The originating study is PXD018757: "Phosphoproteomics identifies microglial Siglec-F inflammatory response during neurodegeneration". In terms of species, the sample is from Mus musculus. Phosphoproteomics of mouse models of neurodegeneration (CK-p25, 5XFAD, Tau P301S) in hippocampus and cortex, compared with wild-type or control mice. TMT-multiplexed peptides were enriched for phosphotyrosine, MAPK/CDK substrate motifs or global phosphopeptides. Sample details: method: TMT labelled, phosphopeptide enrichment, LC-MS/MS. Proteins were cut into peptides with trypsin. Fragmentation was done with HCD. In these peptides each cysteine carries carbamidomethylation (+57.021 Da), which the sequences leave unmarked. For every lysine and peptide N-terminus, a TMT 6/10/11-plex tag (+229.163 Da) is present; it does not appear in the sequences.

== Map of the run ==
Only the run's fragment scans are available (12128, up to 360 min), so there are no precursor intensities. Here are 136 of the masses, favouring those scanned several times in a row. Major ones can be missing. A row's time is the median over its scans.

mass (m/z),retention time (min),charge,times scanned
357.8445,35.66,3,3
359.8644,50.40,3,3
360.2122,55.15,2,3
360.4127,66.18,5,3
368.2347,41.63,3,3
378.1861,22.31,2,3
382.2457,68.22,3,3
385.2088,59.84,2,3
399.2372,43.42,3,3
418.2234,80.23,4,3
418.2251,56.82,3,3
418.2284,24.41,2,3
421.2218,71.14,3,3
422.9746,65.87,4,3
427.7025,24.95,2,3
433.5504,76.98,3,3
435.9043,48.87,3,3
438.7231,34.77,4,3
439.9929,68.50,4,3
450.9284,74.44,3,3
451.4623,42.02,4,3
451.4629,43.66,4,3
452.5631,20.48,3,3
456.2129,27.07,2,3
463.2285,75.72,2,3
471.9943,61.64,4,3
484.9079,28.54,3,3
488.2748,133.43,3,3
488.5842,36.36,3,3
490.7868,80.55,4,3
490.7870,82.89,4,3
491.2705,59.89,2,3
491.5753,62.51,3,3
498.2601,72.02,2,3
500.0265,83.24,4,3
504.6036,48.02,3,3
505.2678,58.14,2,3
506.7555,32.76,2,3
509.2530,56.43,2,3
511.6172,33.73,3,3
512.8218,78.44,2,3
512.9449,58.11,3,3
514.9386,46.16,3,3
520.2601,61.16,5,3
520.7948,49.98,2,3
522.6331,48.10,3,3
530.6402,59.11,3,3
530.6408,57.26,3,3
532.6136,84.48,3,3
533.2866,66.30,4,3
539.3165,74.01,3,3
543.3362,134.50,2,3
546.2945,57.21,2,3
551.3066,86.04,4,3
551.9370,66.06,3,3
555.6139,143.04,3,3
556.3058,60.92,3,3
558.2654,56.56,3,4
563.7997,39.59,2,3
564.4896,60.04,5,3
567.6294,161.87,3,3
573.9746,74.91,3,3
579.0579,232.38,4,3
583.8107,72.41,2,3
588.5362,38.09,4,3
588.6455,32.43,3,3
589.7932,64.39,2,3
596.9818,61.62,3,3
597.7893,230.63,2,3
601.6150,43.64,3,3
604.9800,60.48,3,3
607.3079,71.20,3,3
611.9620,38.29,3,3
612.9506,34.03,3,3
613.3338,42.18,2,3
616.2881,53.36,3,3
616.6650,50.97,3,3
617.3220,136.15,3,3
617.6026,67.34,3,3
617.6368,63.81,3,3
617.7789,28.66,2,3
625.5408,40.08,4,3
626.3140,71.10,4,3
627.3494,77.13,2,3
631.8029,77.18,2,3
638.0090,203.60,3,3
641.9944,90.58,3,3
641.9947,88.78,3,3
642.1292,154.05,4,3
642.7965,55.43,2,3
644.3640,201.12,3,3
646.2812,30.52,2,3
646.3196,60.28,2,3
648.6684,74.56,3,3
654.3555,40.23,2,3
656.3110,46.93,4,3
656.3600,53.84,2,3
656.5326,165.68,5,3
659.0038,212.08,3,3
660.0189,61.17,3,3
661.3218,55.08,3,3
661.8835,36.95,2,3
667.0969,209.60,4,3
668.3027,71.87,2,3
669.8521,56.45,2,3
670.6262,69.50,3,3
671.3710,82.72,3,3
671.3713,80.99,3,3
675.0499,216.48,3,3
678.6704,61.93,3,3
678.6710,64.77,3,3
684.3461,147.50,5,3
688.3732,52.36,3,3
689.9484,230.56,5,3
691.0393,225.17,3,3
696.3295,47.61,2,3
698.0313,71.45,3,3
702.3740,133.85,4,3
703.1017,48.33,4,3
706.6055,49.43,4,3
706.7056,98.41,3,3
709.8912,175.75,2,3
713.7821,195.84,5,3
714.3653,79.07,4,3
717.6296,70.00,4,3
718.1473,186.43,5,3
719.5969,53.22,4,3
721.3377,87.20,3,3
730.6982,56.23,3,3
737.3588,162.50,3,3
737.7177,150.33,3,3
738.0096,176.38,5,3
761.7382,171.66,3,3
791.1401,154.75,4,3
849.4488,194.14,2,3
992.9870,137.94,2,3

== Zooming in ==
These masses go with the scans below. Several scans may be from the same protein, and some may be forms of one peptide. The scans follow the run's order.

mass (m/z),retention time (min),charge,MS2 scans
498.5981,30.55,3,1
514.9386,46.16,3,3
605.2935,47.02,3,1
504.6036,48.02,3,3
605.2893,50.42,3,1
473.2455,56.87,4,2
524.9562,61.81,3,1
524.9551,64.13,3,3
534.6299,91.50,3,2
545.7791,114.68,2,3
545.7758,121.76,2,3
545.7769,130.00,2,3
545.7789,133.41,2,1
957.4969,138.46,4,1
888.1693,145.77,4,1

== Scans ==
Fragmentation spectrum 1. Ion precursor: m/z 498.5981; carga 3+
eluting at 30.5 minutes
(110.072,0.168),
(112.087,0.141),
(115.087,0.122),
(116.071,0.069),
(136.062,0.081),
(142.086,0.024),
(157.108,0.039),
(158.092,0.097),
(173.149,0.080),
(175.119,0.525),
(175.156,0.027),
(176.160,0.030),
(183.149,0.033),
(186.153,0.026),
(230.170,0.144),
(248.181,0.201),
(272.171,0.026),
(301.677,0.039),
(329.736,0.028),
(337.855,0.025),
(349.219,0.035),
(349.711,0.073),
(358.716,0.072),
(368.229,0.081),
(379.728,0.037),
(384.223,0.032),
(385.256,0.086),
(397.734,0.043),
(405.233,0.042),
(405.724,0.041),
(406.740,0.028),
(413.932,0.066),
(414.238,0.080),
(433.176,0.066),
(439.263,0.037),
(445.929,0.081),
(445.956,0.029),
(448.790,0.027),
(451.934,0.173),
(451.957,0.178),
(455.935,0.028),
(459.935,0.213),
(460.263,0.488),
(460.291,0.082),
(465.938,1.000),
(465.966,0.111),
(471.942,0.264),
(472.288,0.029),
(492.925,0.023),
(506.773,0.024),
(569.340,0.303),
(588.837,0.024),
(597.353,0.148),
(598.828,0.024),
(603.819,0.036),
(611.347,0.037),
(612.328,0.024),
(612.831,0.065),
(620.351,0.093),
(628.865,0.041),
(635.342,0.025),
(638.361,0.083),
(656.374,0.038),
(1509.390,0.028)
ID: TRDRS(+79.97)PSPLR (very high)
Fragment annotation: 175.119 is y1, 385.256 is y3, 472.288 is y4, 569.340 is y5, 301.677 is b3 2+, 379.728 is b4 2+, 157.108 is y1-H2O, 158.092 is y1-NH3, 368.229 is y3-NH3, 638.361 is y6-H3PO4, 397.734 is y7-H3PO4 2+, 414.238 is b5-H3PO4 2+, 611.347 is b9-H3PO4 2+, 465.938 is parent-H3PO4 3+, 492.925 is parent-NH3 3+, 112.087 is imm R-NH3, 230.170 is whole tag

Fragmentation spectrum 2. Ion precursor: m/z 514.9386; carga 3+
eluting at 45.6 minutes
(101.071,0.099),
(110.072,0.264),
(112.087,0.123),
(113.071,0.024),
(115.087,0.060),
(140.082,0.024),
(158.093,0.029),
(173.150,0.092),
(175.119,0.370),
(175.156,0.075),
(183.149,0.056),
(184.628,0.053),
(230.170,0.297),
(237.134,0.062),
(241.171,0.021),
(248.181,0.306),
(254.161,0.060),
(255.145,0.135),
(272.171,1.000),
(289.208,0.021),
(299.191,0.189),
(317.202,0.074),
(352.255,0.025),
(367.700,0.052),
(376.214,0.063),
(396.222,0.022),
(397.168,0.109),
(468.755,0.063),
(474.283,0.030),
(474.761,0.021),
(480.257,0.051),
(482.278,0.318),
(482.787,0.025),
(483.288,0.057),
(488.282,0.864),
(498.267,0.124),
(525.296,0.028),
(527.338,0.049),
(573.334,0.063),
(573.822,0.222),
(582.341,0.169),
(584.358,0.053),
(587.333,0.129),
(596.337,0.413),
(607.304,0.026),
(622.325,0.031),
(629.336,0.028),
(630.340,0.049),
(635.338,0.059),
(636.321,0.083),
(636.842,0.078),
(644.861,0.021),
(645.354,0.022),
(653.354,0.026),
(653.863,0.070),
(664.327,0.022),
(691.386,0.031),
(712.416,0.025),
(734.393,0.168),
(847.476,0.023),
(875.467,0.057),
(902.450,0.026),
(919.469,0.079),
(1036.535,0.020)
ID: S(+79.97)PLGQPRPEPR (very high)
Fragment annotation: 175.119 is y1, 272.171 is y2, 498.267 is y4, 376.214 is y6 2+, 468.755 is y8 2+, 525.296 is y9 2+, 573.822 is y10 2+, 397.168 is b1, 607.304 is b3, 664.327 is b4, 636.321 is b9 2+, 158.093 is y1-NH3, 254.161 is y2-H2O, 255.145 is y2-NH3, 480.257 is y4-H2O, 734.393 is y6-NH3, 367.700 is y6-NH3 2+, 919.469 is y8-NH3, 474.283 is b7-H3PO4 2+, 587.333 is b9-H3PO4 2+, 482.278 is parent-H3PO4 3+, 396.222 is int PLGQ, 101.071 is imm Q, 112.087 is imm R-NH3, 230.170 is whole tag

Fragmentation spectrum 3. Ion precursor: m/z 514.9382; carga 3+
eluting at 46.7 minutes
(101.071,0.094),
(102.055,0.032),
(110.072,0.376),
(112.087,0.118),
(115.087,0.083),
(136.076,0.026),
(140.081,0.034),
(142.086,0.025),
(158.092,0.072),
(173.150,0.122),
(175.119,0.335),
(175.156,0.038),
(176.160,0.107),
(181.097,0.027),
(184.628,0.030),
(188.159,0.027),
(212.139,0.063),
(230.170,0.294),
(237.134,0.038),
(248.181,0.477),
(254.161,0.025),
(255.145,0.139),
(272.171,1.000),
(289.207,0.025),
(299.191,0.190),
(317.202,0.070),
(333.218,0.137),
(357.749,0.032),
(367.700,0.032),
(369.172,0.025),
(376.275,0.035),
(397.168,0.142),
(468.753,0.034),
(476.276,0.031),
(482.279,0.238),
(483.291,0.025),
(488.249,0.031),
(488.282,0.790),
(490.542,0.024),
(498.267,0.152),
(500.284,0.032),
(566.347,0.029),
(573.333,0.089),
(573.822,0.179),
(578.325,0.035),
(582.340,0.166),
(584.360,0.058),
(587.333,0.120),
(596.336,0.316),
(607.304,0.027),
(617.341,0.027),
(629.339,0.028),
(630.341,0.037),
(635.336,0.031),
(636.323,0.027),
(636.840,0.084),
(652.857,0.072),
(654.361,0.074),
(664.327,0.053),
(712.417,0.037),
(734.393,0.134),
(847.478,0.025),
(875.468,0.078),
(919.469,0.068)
The same precursor as scan 2. Shared peaks include that scan's b3, b4, b9 2+, y1, y2, y4, y8 2+ and y10 2+.
ID: S(+79.97)PLGQPRPEPR (very high)
Fragment annotation: 175.119 is y1, 272.171 is y2, 498.267 is y4, 654.361 is y5, 468.753 is y8 2+, 573.822 is y10 2+, 397.168 is b1, 607.304 is b3, 664.327 is b4, 636.323 is b9 2+, 158.092 is y1-NH3, 254.161 is y2-H2O, 255.145 is y2-NH3, 734.393 is y6-NH3, 367.700 is y6-NH3 2+, 919.469 is y8-NH3, 566.347 is b4-H3PO4, 587.333 is b9-H3PO4 2+, 369.172 is a1, 482.279 is parent-H3PO4 3+, 101.071 is imm Q, 102.055 is imm E, 112.087 is imm R-NH3, 230.170 is whole tag

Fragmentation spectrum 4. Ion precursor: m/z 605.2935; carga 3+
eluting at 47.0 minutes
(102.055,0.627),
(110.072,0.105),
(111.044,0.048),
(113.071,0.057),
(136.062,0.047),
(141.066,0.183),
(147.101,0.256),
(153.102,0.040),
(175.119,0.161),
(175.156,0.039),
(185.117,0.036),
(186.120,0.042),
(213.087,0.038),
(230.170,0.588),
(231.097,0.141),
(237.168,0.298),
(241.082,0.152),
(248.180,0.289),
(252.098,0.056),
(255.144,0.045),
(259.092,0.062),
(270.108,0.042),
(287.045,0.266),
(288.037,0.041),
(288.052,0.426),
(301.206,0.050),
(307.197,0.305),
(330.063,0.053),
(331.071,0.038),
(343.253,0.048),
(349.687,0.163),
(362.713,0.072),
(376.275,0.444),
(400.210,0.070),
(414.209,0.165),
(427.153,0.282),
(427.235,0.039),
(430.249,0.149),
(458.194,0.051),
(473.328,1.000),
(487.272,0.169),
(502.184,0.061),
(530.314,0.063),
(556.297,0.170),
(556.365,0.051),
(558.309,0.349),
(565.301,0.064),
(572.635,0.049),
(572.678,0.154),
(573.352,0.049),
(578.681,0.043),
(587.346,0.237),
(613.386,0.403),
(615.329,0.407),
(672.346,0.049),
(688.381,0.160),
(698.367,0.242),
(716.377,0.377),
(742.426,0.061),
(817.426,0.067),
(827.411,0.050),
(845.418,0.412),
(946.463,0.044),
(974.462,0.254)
ID: AEGAGTEEEGT(+79.97)PK (very high)
Fragment annotation: 376.275 is y1, 473.328 is y2, 237.168 is y2 2+, 301.206 is b1, 430.249 is b2, 487.272 is b3, 558.309 is b4, 615.329 is b5, 716.377 is b6, 845.418 is b7, 974.462 is b8, 556.365 is y3-H3PO4, 613.386 is y4-H3PO4, 307.197 is y4-H3PO4 2+, 742.426 is y5-H3PO4, 698.367 is b6-H2O, 827.411 is b7-H2O, 530.314 is a4, 688.381 is a6, 817.426 is a7, 946.463 is a8, 572.635 is parent-H3PO4 3+, 213.087 is int TE-H2O, 231.097 is int TE, 241.082 is int EE-H2O, 259.092 is int EE, 102.055 is imm E, 230.170 is whole tag

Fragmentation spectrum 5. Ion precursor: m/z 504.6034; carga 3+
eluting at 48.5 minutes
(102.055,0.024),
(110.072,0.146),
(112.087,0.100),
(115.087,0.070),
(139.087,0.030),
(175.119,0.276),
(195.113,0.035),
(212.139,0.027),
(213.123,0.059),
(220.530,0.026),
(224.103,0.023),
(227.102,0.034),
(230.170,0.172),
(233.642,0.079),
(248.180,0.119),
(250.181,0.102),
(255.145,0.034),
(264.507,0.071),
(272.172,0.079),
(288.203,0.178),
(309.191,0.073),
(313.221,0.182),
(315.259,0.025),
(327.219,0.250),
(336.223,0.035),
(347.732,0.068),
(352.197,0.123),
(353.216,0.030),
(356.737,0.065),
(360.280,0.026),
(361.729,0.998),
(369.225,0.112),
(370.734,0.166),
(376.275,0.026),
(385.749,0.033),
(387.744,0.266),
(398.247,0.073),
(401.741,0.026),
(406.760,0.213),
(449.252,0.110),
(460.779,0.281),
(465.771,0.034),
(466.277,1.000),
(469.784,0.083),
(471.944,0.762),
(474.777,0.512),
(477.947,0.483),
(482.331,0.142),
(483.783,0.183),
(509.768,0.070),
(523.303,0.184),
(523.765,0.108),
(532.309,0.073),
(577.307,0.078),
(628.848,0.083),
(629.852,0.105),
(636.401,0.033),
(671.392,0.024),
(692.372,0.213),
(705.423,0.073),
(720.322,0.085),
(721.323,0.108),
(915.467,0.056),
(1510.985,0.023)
ID: LRPGS(+79.97)PEPPPR (very high)
Fragment annotation: 175.119 is y1, 272.172 is y2, 369.225 is y3, 466.277 is y4, 233.642 is y4 2+, 692.372 is y6, 250.181 is b2 2+, 327.219 is b4 2+, 523.765 is b7 2+, 255.145 is y2-NH3, 352.197 is y3-NH3, 449.252 is y4-NH3, 577.307 is y5-H2O, 915.467 is y9-H3PO4, 482.331 is b2-NH3, 636.401 is b4-NH3, 361.729 is b5-H3PO4 2+, 474.777 is b7-H3PO4 2+, 523.303 is b8-H3PO4 2+, 315.259 is a1, 471.944 is parent-H3PO4 3+, 195.113 is int PP, 227.102 is int PE, 102.055 is imm E, 112.087 is imm R-NH3, 230.170 is whole tag

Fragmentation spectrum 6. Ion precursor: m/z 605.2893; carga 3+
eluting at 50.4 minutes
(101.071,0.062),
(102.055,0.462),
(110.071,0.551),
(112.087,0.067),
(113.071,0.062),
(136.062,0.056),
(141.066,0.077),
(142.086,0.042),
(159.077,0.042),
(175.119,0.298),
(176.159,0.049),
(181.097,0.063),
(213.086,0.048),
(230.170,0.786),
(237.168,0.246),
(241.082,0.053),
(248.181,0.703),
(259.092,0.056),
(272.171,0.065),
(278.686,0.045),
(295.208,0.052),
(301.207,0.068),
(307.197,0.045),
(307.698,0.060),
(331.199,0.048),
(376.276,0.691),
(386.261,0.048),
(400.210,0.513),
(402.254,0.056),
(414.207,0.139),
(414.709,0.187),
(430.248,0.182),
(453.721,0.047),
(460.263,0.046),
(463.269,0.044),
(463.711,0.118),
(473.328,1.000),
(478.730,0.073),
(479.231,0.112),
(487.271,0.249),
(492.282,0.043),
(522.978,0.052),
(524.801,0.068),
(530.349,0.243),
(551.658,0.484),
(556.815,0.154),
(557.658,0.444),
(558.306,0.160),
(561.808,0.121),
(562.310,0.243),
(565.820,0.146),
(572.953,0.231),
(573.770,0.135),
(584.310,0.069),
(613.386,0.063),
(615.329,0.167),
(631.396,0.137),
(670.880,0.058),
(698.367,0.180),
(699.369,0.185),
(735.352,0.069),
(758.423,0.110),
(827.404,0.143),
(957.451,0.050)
The same precursor as scan 4, but 3 min later. A modification may sit on another residue here, which would move the fragments between the two sites. Shared peaks include scan 4's b1, b2, b3, b4, b5, y1, y2 and y2 2+.
ID: AEGAGT(+79.97)EEEGTPK (high)
Fragment annotation: 376.276 is y1, 473.328 is y2, 237.168 is y2 2+, 631.396 is y4, 301.207 is b1, 430.248 is b2, 487.271 is b3, 558.306 is b4, 615.329 is b5, 278.686 is y3-H2O 2+, 613.386 is y4-H2O, 307.197 is y4-H2O 2+, 698.367 is b6-H3PO4, 827.404 is b7-H3PO4, 402.254 is a2, 102.055 is imm E, 230.170 is whole tag

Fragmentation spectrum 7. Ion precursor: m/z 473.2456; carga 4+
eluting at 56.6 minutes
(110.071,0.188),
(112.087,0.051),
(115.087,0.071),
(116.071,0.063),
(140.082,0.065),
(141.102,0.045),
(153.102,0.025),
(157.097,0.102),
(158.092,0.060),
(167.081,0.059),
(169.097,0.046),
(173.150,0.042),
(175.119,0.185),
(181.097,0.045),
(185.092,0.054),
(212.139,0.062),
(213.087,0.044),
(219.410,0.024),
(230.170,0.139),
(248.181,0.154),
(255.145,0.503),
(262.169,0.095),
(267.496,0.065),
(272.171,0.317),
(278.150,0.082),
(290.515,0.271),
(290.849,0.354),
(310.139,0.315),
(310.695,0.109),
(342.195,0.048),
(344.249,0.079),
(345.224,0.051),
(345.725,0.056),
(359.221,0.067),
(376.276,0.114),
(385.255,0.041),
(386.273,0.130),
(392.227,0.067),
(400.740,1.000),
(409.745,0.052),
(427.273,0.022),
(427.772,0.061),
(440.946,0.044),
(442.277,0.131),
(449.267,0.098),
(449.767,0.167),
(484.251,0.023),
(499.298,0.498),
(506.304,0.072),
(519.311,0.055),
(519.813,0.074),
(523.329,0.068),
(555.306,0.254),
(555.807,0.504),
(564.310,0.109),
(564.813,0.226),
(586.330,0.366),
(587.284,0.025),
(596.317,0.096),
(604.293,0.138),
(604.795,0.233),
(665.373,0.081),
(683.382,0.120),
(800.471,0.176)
ID: RHPPT(+79.97)PPDPSGGLPR (very high)
Fragment annotation: 175.119 is y1, 272.171 is y2, 385.255 is y3, 442.277 is y4, 499.298 is y5, 586.330 is y6, 683.382 is y7, 342.195 is y7 2+, 386.273 is b1, 523.329 is b2, 262.169 is b2 2+, 310.695 is b3 2+, 359.221 is b4 2+, 604.293 is b8 2+, 158.092 is y1-NH3, 255.145 is y2-NH3, 665.373 is y7-H2O, 506.304 is b2-NH3, 800.471 is b5-H3PO4, 400.740 is b5-H3PO4 2+, 449.267 is b6-H3PO4 2+, 555.306 is b8-H3PO4 2+, 157.097 is int PS-CO, 167.081 is int PS-H2O, 185.092 is int PS, 213.087 is int PD, 310.139 is int PPD, 110.071 is imm H, 112.087 is imm R-NH3, 230.170 is whole tag

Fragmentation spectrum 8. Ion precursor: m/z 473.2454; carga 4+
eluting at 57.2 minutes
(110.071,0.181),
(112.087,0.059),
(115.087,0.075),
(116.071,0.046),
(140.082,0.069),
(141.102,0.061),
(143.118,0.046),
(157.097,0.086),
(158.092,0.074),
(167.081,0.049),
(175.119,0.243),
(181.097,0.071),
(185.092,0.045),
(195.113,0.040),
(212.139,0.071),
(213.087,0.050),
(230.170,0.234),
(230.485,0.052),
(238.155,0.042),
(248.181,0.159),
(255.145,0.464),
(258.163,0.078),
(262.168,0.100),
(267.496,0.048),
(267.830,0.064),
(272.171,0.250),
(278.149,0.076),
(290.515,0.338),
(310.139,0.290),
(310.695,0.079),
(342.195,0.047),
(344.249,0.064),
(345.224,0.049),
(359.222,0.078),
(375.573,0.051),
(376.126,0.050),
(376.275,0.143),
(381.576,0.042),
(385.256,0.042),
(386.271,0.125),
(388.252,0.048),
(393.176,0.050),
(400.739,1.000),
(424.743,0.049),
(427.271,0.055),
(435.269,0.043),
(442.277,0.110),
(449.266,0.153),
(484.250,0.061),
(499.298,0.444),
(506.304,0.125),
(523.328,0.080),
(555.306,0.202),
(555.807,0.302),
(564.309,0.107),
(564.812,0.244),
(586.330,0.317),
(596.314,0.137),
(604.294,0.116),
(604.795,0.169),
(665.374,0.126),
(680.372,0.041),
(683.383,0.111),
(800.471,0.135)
Same precursor as scan 7. Shared peaks include that scan's y1, y2, y3, y4, y5, y6, y7 and y7 2+.
ID: RHPPT(+79.97)PPDPSGGLPR (very high)
Fragment annotation: 175.119 is y1, 272.171 is y2, 385.256 is y3, 442.277 is y4, 499.298 is y5, 586.330 is y6, 683.383 is y7, 342.195 is y7 2+, 386.271 is b1, 523.328 is b2, 262.168 is b2 2+, 310.695 is b3 2+, 359.222 is b4 2+, 604.294 is b8 2+, 158.092 is y1-NH3, 255.145 is y2-NH3, 665.374 is y7-H2O, 506.304 is b2-NH3, 800.471 is b5-H3PO4, 400.739 is b5-H3PO4 2+, 449.266 is b6-H3PO4 2+, 555.306 is b8-H3PO4 2+, 157.097 is int PS-CO, 167.081 is int PS-H2O, 185.092 is int PS, 195.113 is int PP, 213.087 is int PD, 310.139 is int PPD, 376.126 is int PPT(+79.97), 110.071 is imm H, 112.087 is imm R-NH3, 230.170 is whole tag, 604.795 is b8 2+ M+1

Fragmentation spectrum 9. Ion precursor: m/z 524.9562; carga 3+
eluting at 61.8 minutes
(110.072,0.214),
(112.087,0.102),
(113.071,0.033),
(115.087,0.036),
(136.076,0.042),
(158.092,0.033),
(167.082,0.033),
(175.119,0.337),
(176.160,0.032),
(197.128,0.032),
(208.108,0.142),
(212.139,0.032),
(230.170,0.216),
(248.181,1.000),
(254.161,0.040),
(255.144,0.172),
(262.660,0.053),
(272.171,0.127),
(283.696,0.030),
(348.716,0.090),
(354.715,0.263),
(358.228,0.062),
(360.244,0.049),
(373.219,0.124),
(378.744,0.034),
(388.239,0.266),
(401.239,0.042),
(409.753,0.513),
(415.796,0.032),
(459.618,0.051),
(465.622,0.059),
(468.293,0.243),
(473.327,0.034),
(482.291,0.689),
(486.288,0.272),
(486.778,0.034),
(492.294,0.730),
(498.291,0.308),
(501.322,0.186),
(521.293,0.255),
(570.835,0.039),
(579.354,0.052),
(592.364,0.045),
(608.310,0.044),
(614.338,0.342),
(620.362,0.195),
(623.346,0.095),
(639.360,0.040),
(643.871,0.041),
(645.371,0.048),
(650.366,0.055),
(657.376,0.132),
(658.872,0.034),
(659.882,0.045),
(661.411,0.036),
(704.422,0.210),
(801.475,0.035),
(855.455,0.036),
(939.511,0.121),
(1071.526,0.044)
ID: SAISS(+79.97)PPRPVPR (high); or SAIS(+79.97)SPPRPVPR (very low)
The site of the modification is ambiguous.
Fragment annotation for the leading candidate: 175.119 is y1, 272.171 is y2, 468.293 is y4, 409.753 is y7 2+, 388.239 is b2, 501.322 is b3, 158.092 is y1-NH3, 254.161 is y2-H2O, 255.144 is y2-NH3, 704.422 is y6-NH3, 801.475 is y7-NH3, 401.239 is y7-NH3 2+, 657.376 is b5-H3PO4, 360.244 is a2, 473.327 is a3, 492.294 is parent-H3PO4 3+, 112.087 is imm R-NH3, 230.170 is whole tag

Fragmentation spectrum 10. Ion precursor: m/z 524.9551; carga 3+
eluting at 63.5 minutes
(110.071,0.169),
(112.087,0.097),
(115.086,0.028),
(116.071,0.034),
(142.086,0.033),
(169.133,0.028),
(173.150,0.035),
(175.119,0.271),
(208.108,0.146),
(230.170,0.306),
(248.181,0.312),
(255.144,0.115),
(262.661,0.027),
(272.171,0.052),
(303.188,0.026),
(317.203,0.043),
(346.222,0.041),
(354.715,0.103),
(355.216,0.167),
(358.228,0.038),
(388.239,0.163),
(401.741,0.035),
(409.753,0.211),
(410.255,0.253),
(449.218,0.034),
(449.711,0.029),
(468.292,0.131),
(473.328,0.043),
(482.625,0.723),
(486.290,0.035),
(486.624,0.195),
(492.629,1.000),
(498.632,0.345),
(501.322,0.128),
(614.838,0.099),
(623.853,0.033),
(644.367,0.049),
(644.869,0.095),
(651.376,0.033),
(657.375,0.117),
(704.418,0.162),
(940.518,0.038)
The same precursor as scan 9, but 2 min later. Recurring here: that scan's b2, b3, y1, y2, y4 and y7 2+.
ID: SAISS(+79.97)PPRPVPR (moderate); or SAIS(+79.97)SPPRPVPR (very low)
The site of the modification is ambiguous.
Fragment annotation for the leading candidate: 175.119 is y1, 272.171 is y2, 468.292 is y4, 409.753 is y7 2+, 317.203 is b1, 388.239 is b2, 501.322 is b3, 255.144 is y2-NH3, 704.418 is y6-NH3, 657.375 is b5-H3PO4, 473.328 is a3, 112.087 is imm R-NH3, 230.170 is whole tag

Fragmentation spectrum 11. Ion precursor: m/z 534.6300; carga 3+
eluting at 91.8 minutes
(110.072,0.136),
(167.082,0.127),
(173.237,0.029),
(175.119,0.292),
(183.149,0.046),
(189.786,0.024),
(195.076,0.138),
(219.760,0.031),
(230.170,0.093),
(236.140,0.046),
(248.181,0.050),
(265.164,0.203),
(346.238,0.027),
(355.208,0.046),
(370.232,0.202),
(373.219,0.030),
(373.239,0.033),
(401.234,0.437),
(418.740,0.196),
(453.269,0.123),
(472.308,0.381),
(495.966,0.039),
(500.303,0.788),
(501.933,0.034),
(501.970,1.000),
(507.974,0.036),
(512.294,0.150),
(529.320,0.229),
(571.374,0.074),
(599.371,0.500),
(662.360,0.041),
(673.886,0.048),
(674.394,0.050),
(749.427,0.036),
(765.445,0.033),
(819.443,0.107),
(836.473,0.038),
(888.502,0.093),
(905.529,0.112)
ID: GNVVPS(+79.97)PLPTRR (very high)
Fragment annotation: 175.119 is y1, 529.320 is y4, 265.164 is y4 2+, 370.232 is y6 2+, 401.234 is b2, 500.303 is b3, 599.371 is b4, 512.294 is y4-NH3, 905.529 is y8-H3PO4, 453.269 is y8-H3PO4 2+, 765.445 is b6-H3PO4, 373.239 is a2, 472.308 is a3, 571.374 is a4, 501.970 is parent-H3PO4 3+, 355.208 is int PTR, 230.170 is whole tag

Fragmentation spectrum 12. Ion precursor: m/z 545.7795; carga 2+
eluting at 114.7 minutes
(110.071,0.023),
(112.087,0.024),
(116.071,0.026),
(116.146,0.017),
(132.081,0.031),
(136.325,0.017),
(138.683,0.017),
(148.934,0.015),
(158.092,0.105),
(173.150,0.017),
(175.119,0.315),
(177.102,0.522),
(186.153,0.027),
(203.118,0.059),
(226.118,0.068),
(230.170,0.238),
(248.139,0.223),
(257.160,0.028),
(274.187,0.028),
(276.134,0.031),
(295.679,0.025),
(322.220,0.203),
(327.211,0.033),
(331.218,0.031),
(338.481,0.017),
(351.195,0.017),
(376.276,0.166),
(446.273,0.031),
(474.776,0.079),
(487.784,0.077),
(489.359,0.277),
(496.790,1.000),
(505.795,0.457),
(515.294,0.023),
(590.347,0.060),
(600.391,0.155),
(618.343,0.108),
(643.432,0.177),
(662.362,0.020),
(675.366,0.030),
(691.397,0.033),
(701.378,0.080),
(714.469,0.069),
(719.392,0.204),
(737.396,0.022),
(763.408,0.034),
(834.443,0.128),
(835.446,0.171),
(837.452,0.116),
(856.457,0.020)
ID: TFS(+79.97)ATVR (high)
Fragment annotation: 175.119 is y1, 274.187 is y2, 446.273 is y4, 331.218 is b1, 158.092 is y1-NH3, 257.160 is y2-NH3, 515.294 is y5-H3PO4, 662.362 is y6-H3PO4, 618.343 is b4-H3PO4, 719.392 is b5-H3PO4, 496.790 is parent-H3PO4 2+, 112.087 is imm R-NH3, 230.170 is whole tag

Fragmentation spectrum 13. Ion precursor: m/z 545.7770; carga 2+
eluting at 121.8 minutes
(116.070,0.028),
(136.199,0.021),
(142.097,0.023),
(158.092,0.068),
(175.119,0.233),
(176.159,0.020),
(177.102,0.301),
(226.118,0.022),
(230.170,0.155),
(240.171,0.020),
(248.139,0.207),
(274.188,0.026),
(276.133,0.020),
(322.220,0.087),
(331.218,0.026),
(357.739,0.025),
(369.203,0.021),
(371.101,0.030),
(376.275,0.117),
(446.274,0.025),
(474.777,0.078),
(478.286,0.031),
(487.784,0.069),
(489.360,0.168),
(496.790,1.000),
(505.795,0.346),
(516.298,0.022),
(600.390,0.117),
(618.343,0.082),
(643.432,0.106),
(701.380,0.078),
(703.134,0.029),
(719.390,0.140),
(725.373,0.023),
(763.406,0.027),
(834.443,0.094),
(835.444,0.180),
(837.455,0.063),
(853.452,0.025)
The same precursor as scan 12, but 7 min later. The peaks in common include that scan's b1, y1, y2 and y4.
ID: TFS(+79.97)ATVR (high)
Fragment annotation: 175.119 is y1, 274.188 is y2, 446.274 is y4, 331.218 is b1, 478.286 is b2, 158.092 is y1-NH3, 618.343 is b4-H3PO4, 719.390 is b5-H3PO4, 496.790 is parent-H3PO4 2+, 230.170 is whole tag

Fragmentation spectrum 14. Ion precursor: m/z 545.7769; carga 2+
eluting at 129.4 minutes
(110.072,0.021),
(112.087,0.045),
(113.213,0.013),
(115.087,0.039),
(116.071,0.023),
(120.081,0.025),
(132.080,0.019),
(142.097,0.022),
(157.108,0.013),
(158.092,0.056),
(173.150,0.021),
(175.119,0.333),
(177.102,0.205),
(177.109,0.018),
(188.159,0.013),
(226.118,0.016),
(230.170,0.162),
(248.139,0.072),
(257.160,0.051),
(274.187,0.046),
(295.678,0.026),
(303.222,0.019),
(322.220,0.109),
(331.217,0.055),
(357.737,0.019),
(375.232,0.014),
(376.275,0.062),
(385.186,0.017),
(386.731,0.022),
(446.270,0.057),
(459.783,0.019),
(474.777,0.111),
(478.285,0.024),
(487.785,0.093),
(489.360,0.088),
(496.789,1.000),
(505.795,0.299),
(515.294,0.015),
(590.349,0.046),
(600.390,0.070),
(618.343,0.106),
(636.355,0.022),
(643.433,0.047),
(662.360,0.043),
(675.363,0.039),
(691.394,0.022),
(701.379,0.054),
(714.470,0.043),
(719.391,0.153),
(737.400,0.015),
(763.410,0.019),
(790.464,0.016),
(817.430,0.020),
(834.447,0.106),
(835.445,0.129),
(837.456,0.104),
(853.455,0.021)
The same precursor as scan 13, but 8 min later. Shared peaks include that scan's b1, b2, y1, y2 and y4.
ID: TFS(+79.97)ATVR (high)
Fragment annotation: 175.119 is y1, 274.187 is y2, 375.232 is y3, 446.270 is y4, 331.217 is b1, 478.285 is b2, 157.108 is y1-H2O, 158.092 is y1-NH3, 257.160 is y2-NH3, 515.294 is y5-H3PO4, 662.360 is y6-H3PO4, 618.343 is b4-H3PO4, 719.391 is b5-H3PO4, 303.222 is a1, 496.789 is parent-H3PO4 2+, 112.087 is imm R-NH3, 120.081 is imm F, 230.170 is whole tag

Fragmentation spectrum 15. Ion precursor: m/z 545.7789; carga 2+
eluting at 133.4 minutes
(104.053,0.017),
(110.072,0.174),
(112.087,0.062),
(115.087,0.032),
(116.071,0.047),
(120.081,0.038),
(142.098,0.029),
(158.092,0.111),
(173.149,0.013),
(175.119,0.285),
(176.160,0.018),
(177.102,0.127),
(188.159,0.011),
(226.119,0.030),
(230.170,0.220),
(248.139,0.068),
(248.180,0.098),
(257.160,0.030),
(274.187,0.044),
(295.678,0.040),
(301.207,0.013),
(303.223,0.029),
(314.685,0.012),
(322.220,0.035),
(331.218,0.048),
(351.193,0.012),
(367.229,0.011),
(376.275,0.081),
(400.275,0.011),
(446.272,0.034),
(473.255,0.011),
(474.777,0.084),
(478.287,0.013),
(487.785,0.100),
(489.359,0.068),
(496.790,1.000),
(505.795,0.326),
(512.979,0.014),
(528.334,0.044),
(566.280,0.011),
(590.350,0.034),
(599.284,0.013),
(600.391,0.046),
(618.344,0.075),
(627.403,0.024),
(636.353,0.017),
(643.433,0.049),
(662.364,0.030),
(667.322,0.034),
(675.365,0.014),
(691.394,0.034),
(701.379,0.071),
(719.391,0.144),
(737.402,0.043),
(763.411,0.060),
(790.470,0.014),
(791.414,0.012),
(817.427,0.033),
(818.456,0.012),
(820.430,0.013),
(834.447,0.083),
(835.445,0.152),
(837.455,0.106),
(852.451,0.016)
Same precursor as scan 12, but 19 min later. Shared peaks include that scan's b1, y1, y2 and y4.
ID: TFS(+79.97)ATVR (low); or TFSAT(+79.97)VR (very low)
The site of the modification is ambiguous.
Fragment annotation for the leading candidate: 175.119 is y1, 274.187 is y2, 446.272 is y4, 331.218 is b1, 478.287 is b2, 158.092 is y1-NH3, 257.160 is y2-NH3, 662.364 is y6-H3PO4, 618.344 is b4-H3PO4, 719.391 is b5-H3PO4, 818.456 is b6-H3PO4, 303.223 is a1, 496.790 is parent-H3PO4 2+, 112.087 is imm R-NH3, 120.081 is imm F, 230.170 is whole tag

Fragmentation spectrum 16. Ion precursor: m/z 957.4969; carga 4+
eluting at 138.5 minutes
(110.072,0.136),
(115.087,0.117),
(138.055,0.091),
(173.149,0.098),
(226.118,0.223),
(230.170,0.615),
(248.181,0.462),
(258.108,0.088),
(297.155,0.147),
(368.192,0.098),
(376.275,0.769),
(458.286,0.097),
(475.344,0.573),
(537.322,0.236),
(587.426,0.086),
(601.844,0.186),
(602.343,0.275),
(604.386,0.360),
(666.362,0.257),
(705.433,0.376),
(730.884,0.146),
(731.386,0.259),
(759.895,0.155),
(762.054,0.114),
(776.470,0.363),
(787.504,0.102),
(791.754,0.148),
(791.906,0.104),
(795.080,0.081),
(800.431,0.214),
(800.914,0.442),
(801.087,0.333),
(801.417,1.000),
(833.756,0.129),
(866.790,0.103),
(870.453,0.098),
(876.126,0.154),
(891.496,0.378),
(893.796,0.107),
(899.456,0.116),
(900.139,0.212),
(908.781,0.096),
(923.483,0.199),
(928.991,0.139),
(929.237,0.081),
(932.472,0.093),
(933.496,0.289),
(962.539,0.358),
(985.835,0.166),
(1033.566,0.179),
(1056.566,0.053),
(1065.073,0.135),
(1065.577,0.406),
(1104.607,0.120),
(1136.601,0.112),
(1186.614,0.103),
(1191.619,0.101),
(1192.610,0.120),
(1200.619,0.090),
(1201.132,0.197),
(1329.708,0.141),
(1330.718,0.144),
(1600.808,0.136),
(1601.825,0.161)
ID: KAEGAGTEEEGT(+79.97)PKESEPQAAADATEVK (high)
Fragment annotation: 376.275 is y1, 475.344 is y2, 604.386 is y3, 705.433 is y4, 776.470 is y5, 891.496 is y6, 962.539 is y7, 1033.566 is y8, 1104.607 is y9, 1329.708 is y11, 1065.073 is y16 2+, 587.426 is b1, 787.504 is b3, 458.286 is b5 2+, 537.322 is b7 2+, 601.844 is b8 2+, 666.362 is b9 2+, 730.884 is b10 2+, 1056.566 is y16-NH3 2+, 1600.808 is b12-H3PO4, 800.914 is b12-H3PO4 2+, 1200.619 is b17-H3PO4 2+, 226.118 is int PQ, 258.108 is int AEG, 297.155 is int PQA, 368.192 is int PQAA, 800.431 is int PKESE, 230.170 is whole tag, 602.343 is b8 2+ M+1, 1330.718 is y11 M+1, 1601.825 is b12-H3PO4 M+1

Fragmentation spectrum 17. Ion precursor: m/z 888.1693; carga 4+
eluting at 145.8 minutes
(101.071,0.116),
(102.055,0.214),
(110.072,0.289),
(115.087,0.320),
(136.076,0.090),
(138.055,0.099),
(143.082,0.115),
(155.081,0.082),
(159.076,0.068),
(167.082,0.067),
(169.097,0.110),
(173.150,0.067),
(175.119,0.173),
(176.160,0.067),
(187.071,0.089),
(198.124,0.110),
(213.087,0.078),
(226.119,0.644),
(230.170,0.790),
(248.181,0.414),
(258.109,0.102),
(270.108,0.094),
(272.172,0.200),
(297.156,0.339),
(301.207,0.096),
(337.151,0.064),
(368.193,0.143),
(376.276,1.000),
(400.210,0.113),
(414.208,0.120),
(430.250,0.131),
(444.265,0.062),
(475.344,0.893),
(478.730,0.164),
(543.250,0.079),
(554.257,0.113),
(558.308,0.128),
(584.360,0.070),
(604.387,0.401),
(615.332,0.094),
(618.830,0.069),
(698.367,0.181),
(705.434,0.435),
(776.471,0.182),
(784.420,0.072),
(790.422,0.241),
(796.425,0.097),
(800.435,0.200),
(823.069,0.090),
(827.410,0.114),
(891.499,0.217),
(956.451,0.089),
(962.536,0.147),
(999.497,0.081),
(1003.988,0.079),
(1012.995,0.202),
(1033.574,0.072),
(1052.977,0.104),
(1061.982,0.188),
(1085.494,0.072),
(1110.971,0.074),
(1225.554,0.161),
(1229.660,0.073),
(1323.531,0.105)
Compared with scan 16, the neutral mass is about 277.31 Da lighter. The peaks in common include scan 16's y1, y2, y3, y4, y5, y6, y7 and y8.
ID: AEGAGT(+79.97)EEEGT(+79.97)PKESEPQAAADATEVK (high); or AEGAGT(+79.97)EEEGTPKES(+79.97)EPQAAADATEVK (very low)
The site of the modification is ambiguous.
Fragment annotation for the leading candidate: 376.276 is y1, 475.344 is y2, 604.387 is y3, 705.434 is y4, 776.471 is y5, 891.499 is y6, 962.536 is y7, 1033.574 is y8, 301.207 is b1, 430.250 is b2, 558.308 is b4, 615.332 is b5, 1110.971 is b16 2+, 698.367 is b6-H3PO4, 827.410 is b7-H3PO4, 956.451 is b8-H3PO4, 1085.494 is b9-H3PO4, 1323.531 is b11-H3PO4, 1061.982 is b16-H3PO4 2+, 258.109 is int EGA, 297.156 is int PQA, 368.193 is int PQAA, 554.257 is int PQAAAD, 584.360 is int PKE, 800.435 is int PKESE, 101.071 is imm Q, 102.055 is imm E, 230.170 is whole tag

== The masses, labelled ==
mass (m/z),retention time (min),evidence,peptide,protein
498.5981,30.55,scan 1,TRDRS(+79.97)PSPLR,Carhsp1
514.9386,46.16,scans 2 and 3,S(+79.97)PLGQPRPEPR,Ddn
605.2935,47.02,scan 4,AEGAGTEEEGT(+79.97)PK,Basp1
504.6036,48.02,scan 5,LRPGS(+79.97)PEPPPR,Ddn
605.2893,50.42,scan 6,AEGAGT(+79.97)EEEGTPK,Basp1
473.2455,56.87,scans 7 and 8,RHPPT(+79.97)PPDPSGGLPR,Gabbr1
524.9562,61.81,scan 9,SAISS(+79.97)PPRPVPR (site uncertain),Ddn
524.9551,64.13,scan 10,SAISS(+79.97)PPRPVPR (site uncertain),Ddn
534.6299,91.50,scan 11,GNVVPS(+79.97)PLPTRR,Carhsp1
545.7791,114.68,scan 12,TFS(+79.97)ATVR,Carhsp1
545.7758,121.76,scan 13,TFS(+79.97)ATVR,Carhsp1
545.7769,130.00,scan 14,TFS(+79.97)ATVR,Carhsp1
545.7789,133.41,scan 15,TFS(+79.97)ATVR (uncertain),"Carhsp1, if the peptide is right"
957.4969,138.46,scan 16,KAEGAGTEEEGT(+79.97)PKESEPQAAADATEVK,Basp1
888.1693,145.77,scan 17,AEGAGT(+79.97)EEEGT(+79.97)PKESEPQAAADATEVK (site uncertain),Basp1

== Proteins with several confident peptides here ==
- Scans 1, 11, 12, 13 and 14: 3 peptides of Calcium-regulated heat stable protein 1 (Carhsp1, Q9CR86). These scans cover residues 27-48 and 51-57 of its 148 residues. Scan 15 may belong here too.
- Scans 2, 3, 5, 9 and 10: 3 peptides of Dendrin (Ddn, Q80TS7). These scans cover residues 73-83, 138-148 and 350-361 of its 710 residues.
- Scans 4, 6, 16 and 17: 3 peptides of Brain acid soluble protein 1 (Basp1, Q91XV3). These scans cover residues 25-52 of its 226 residues.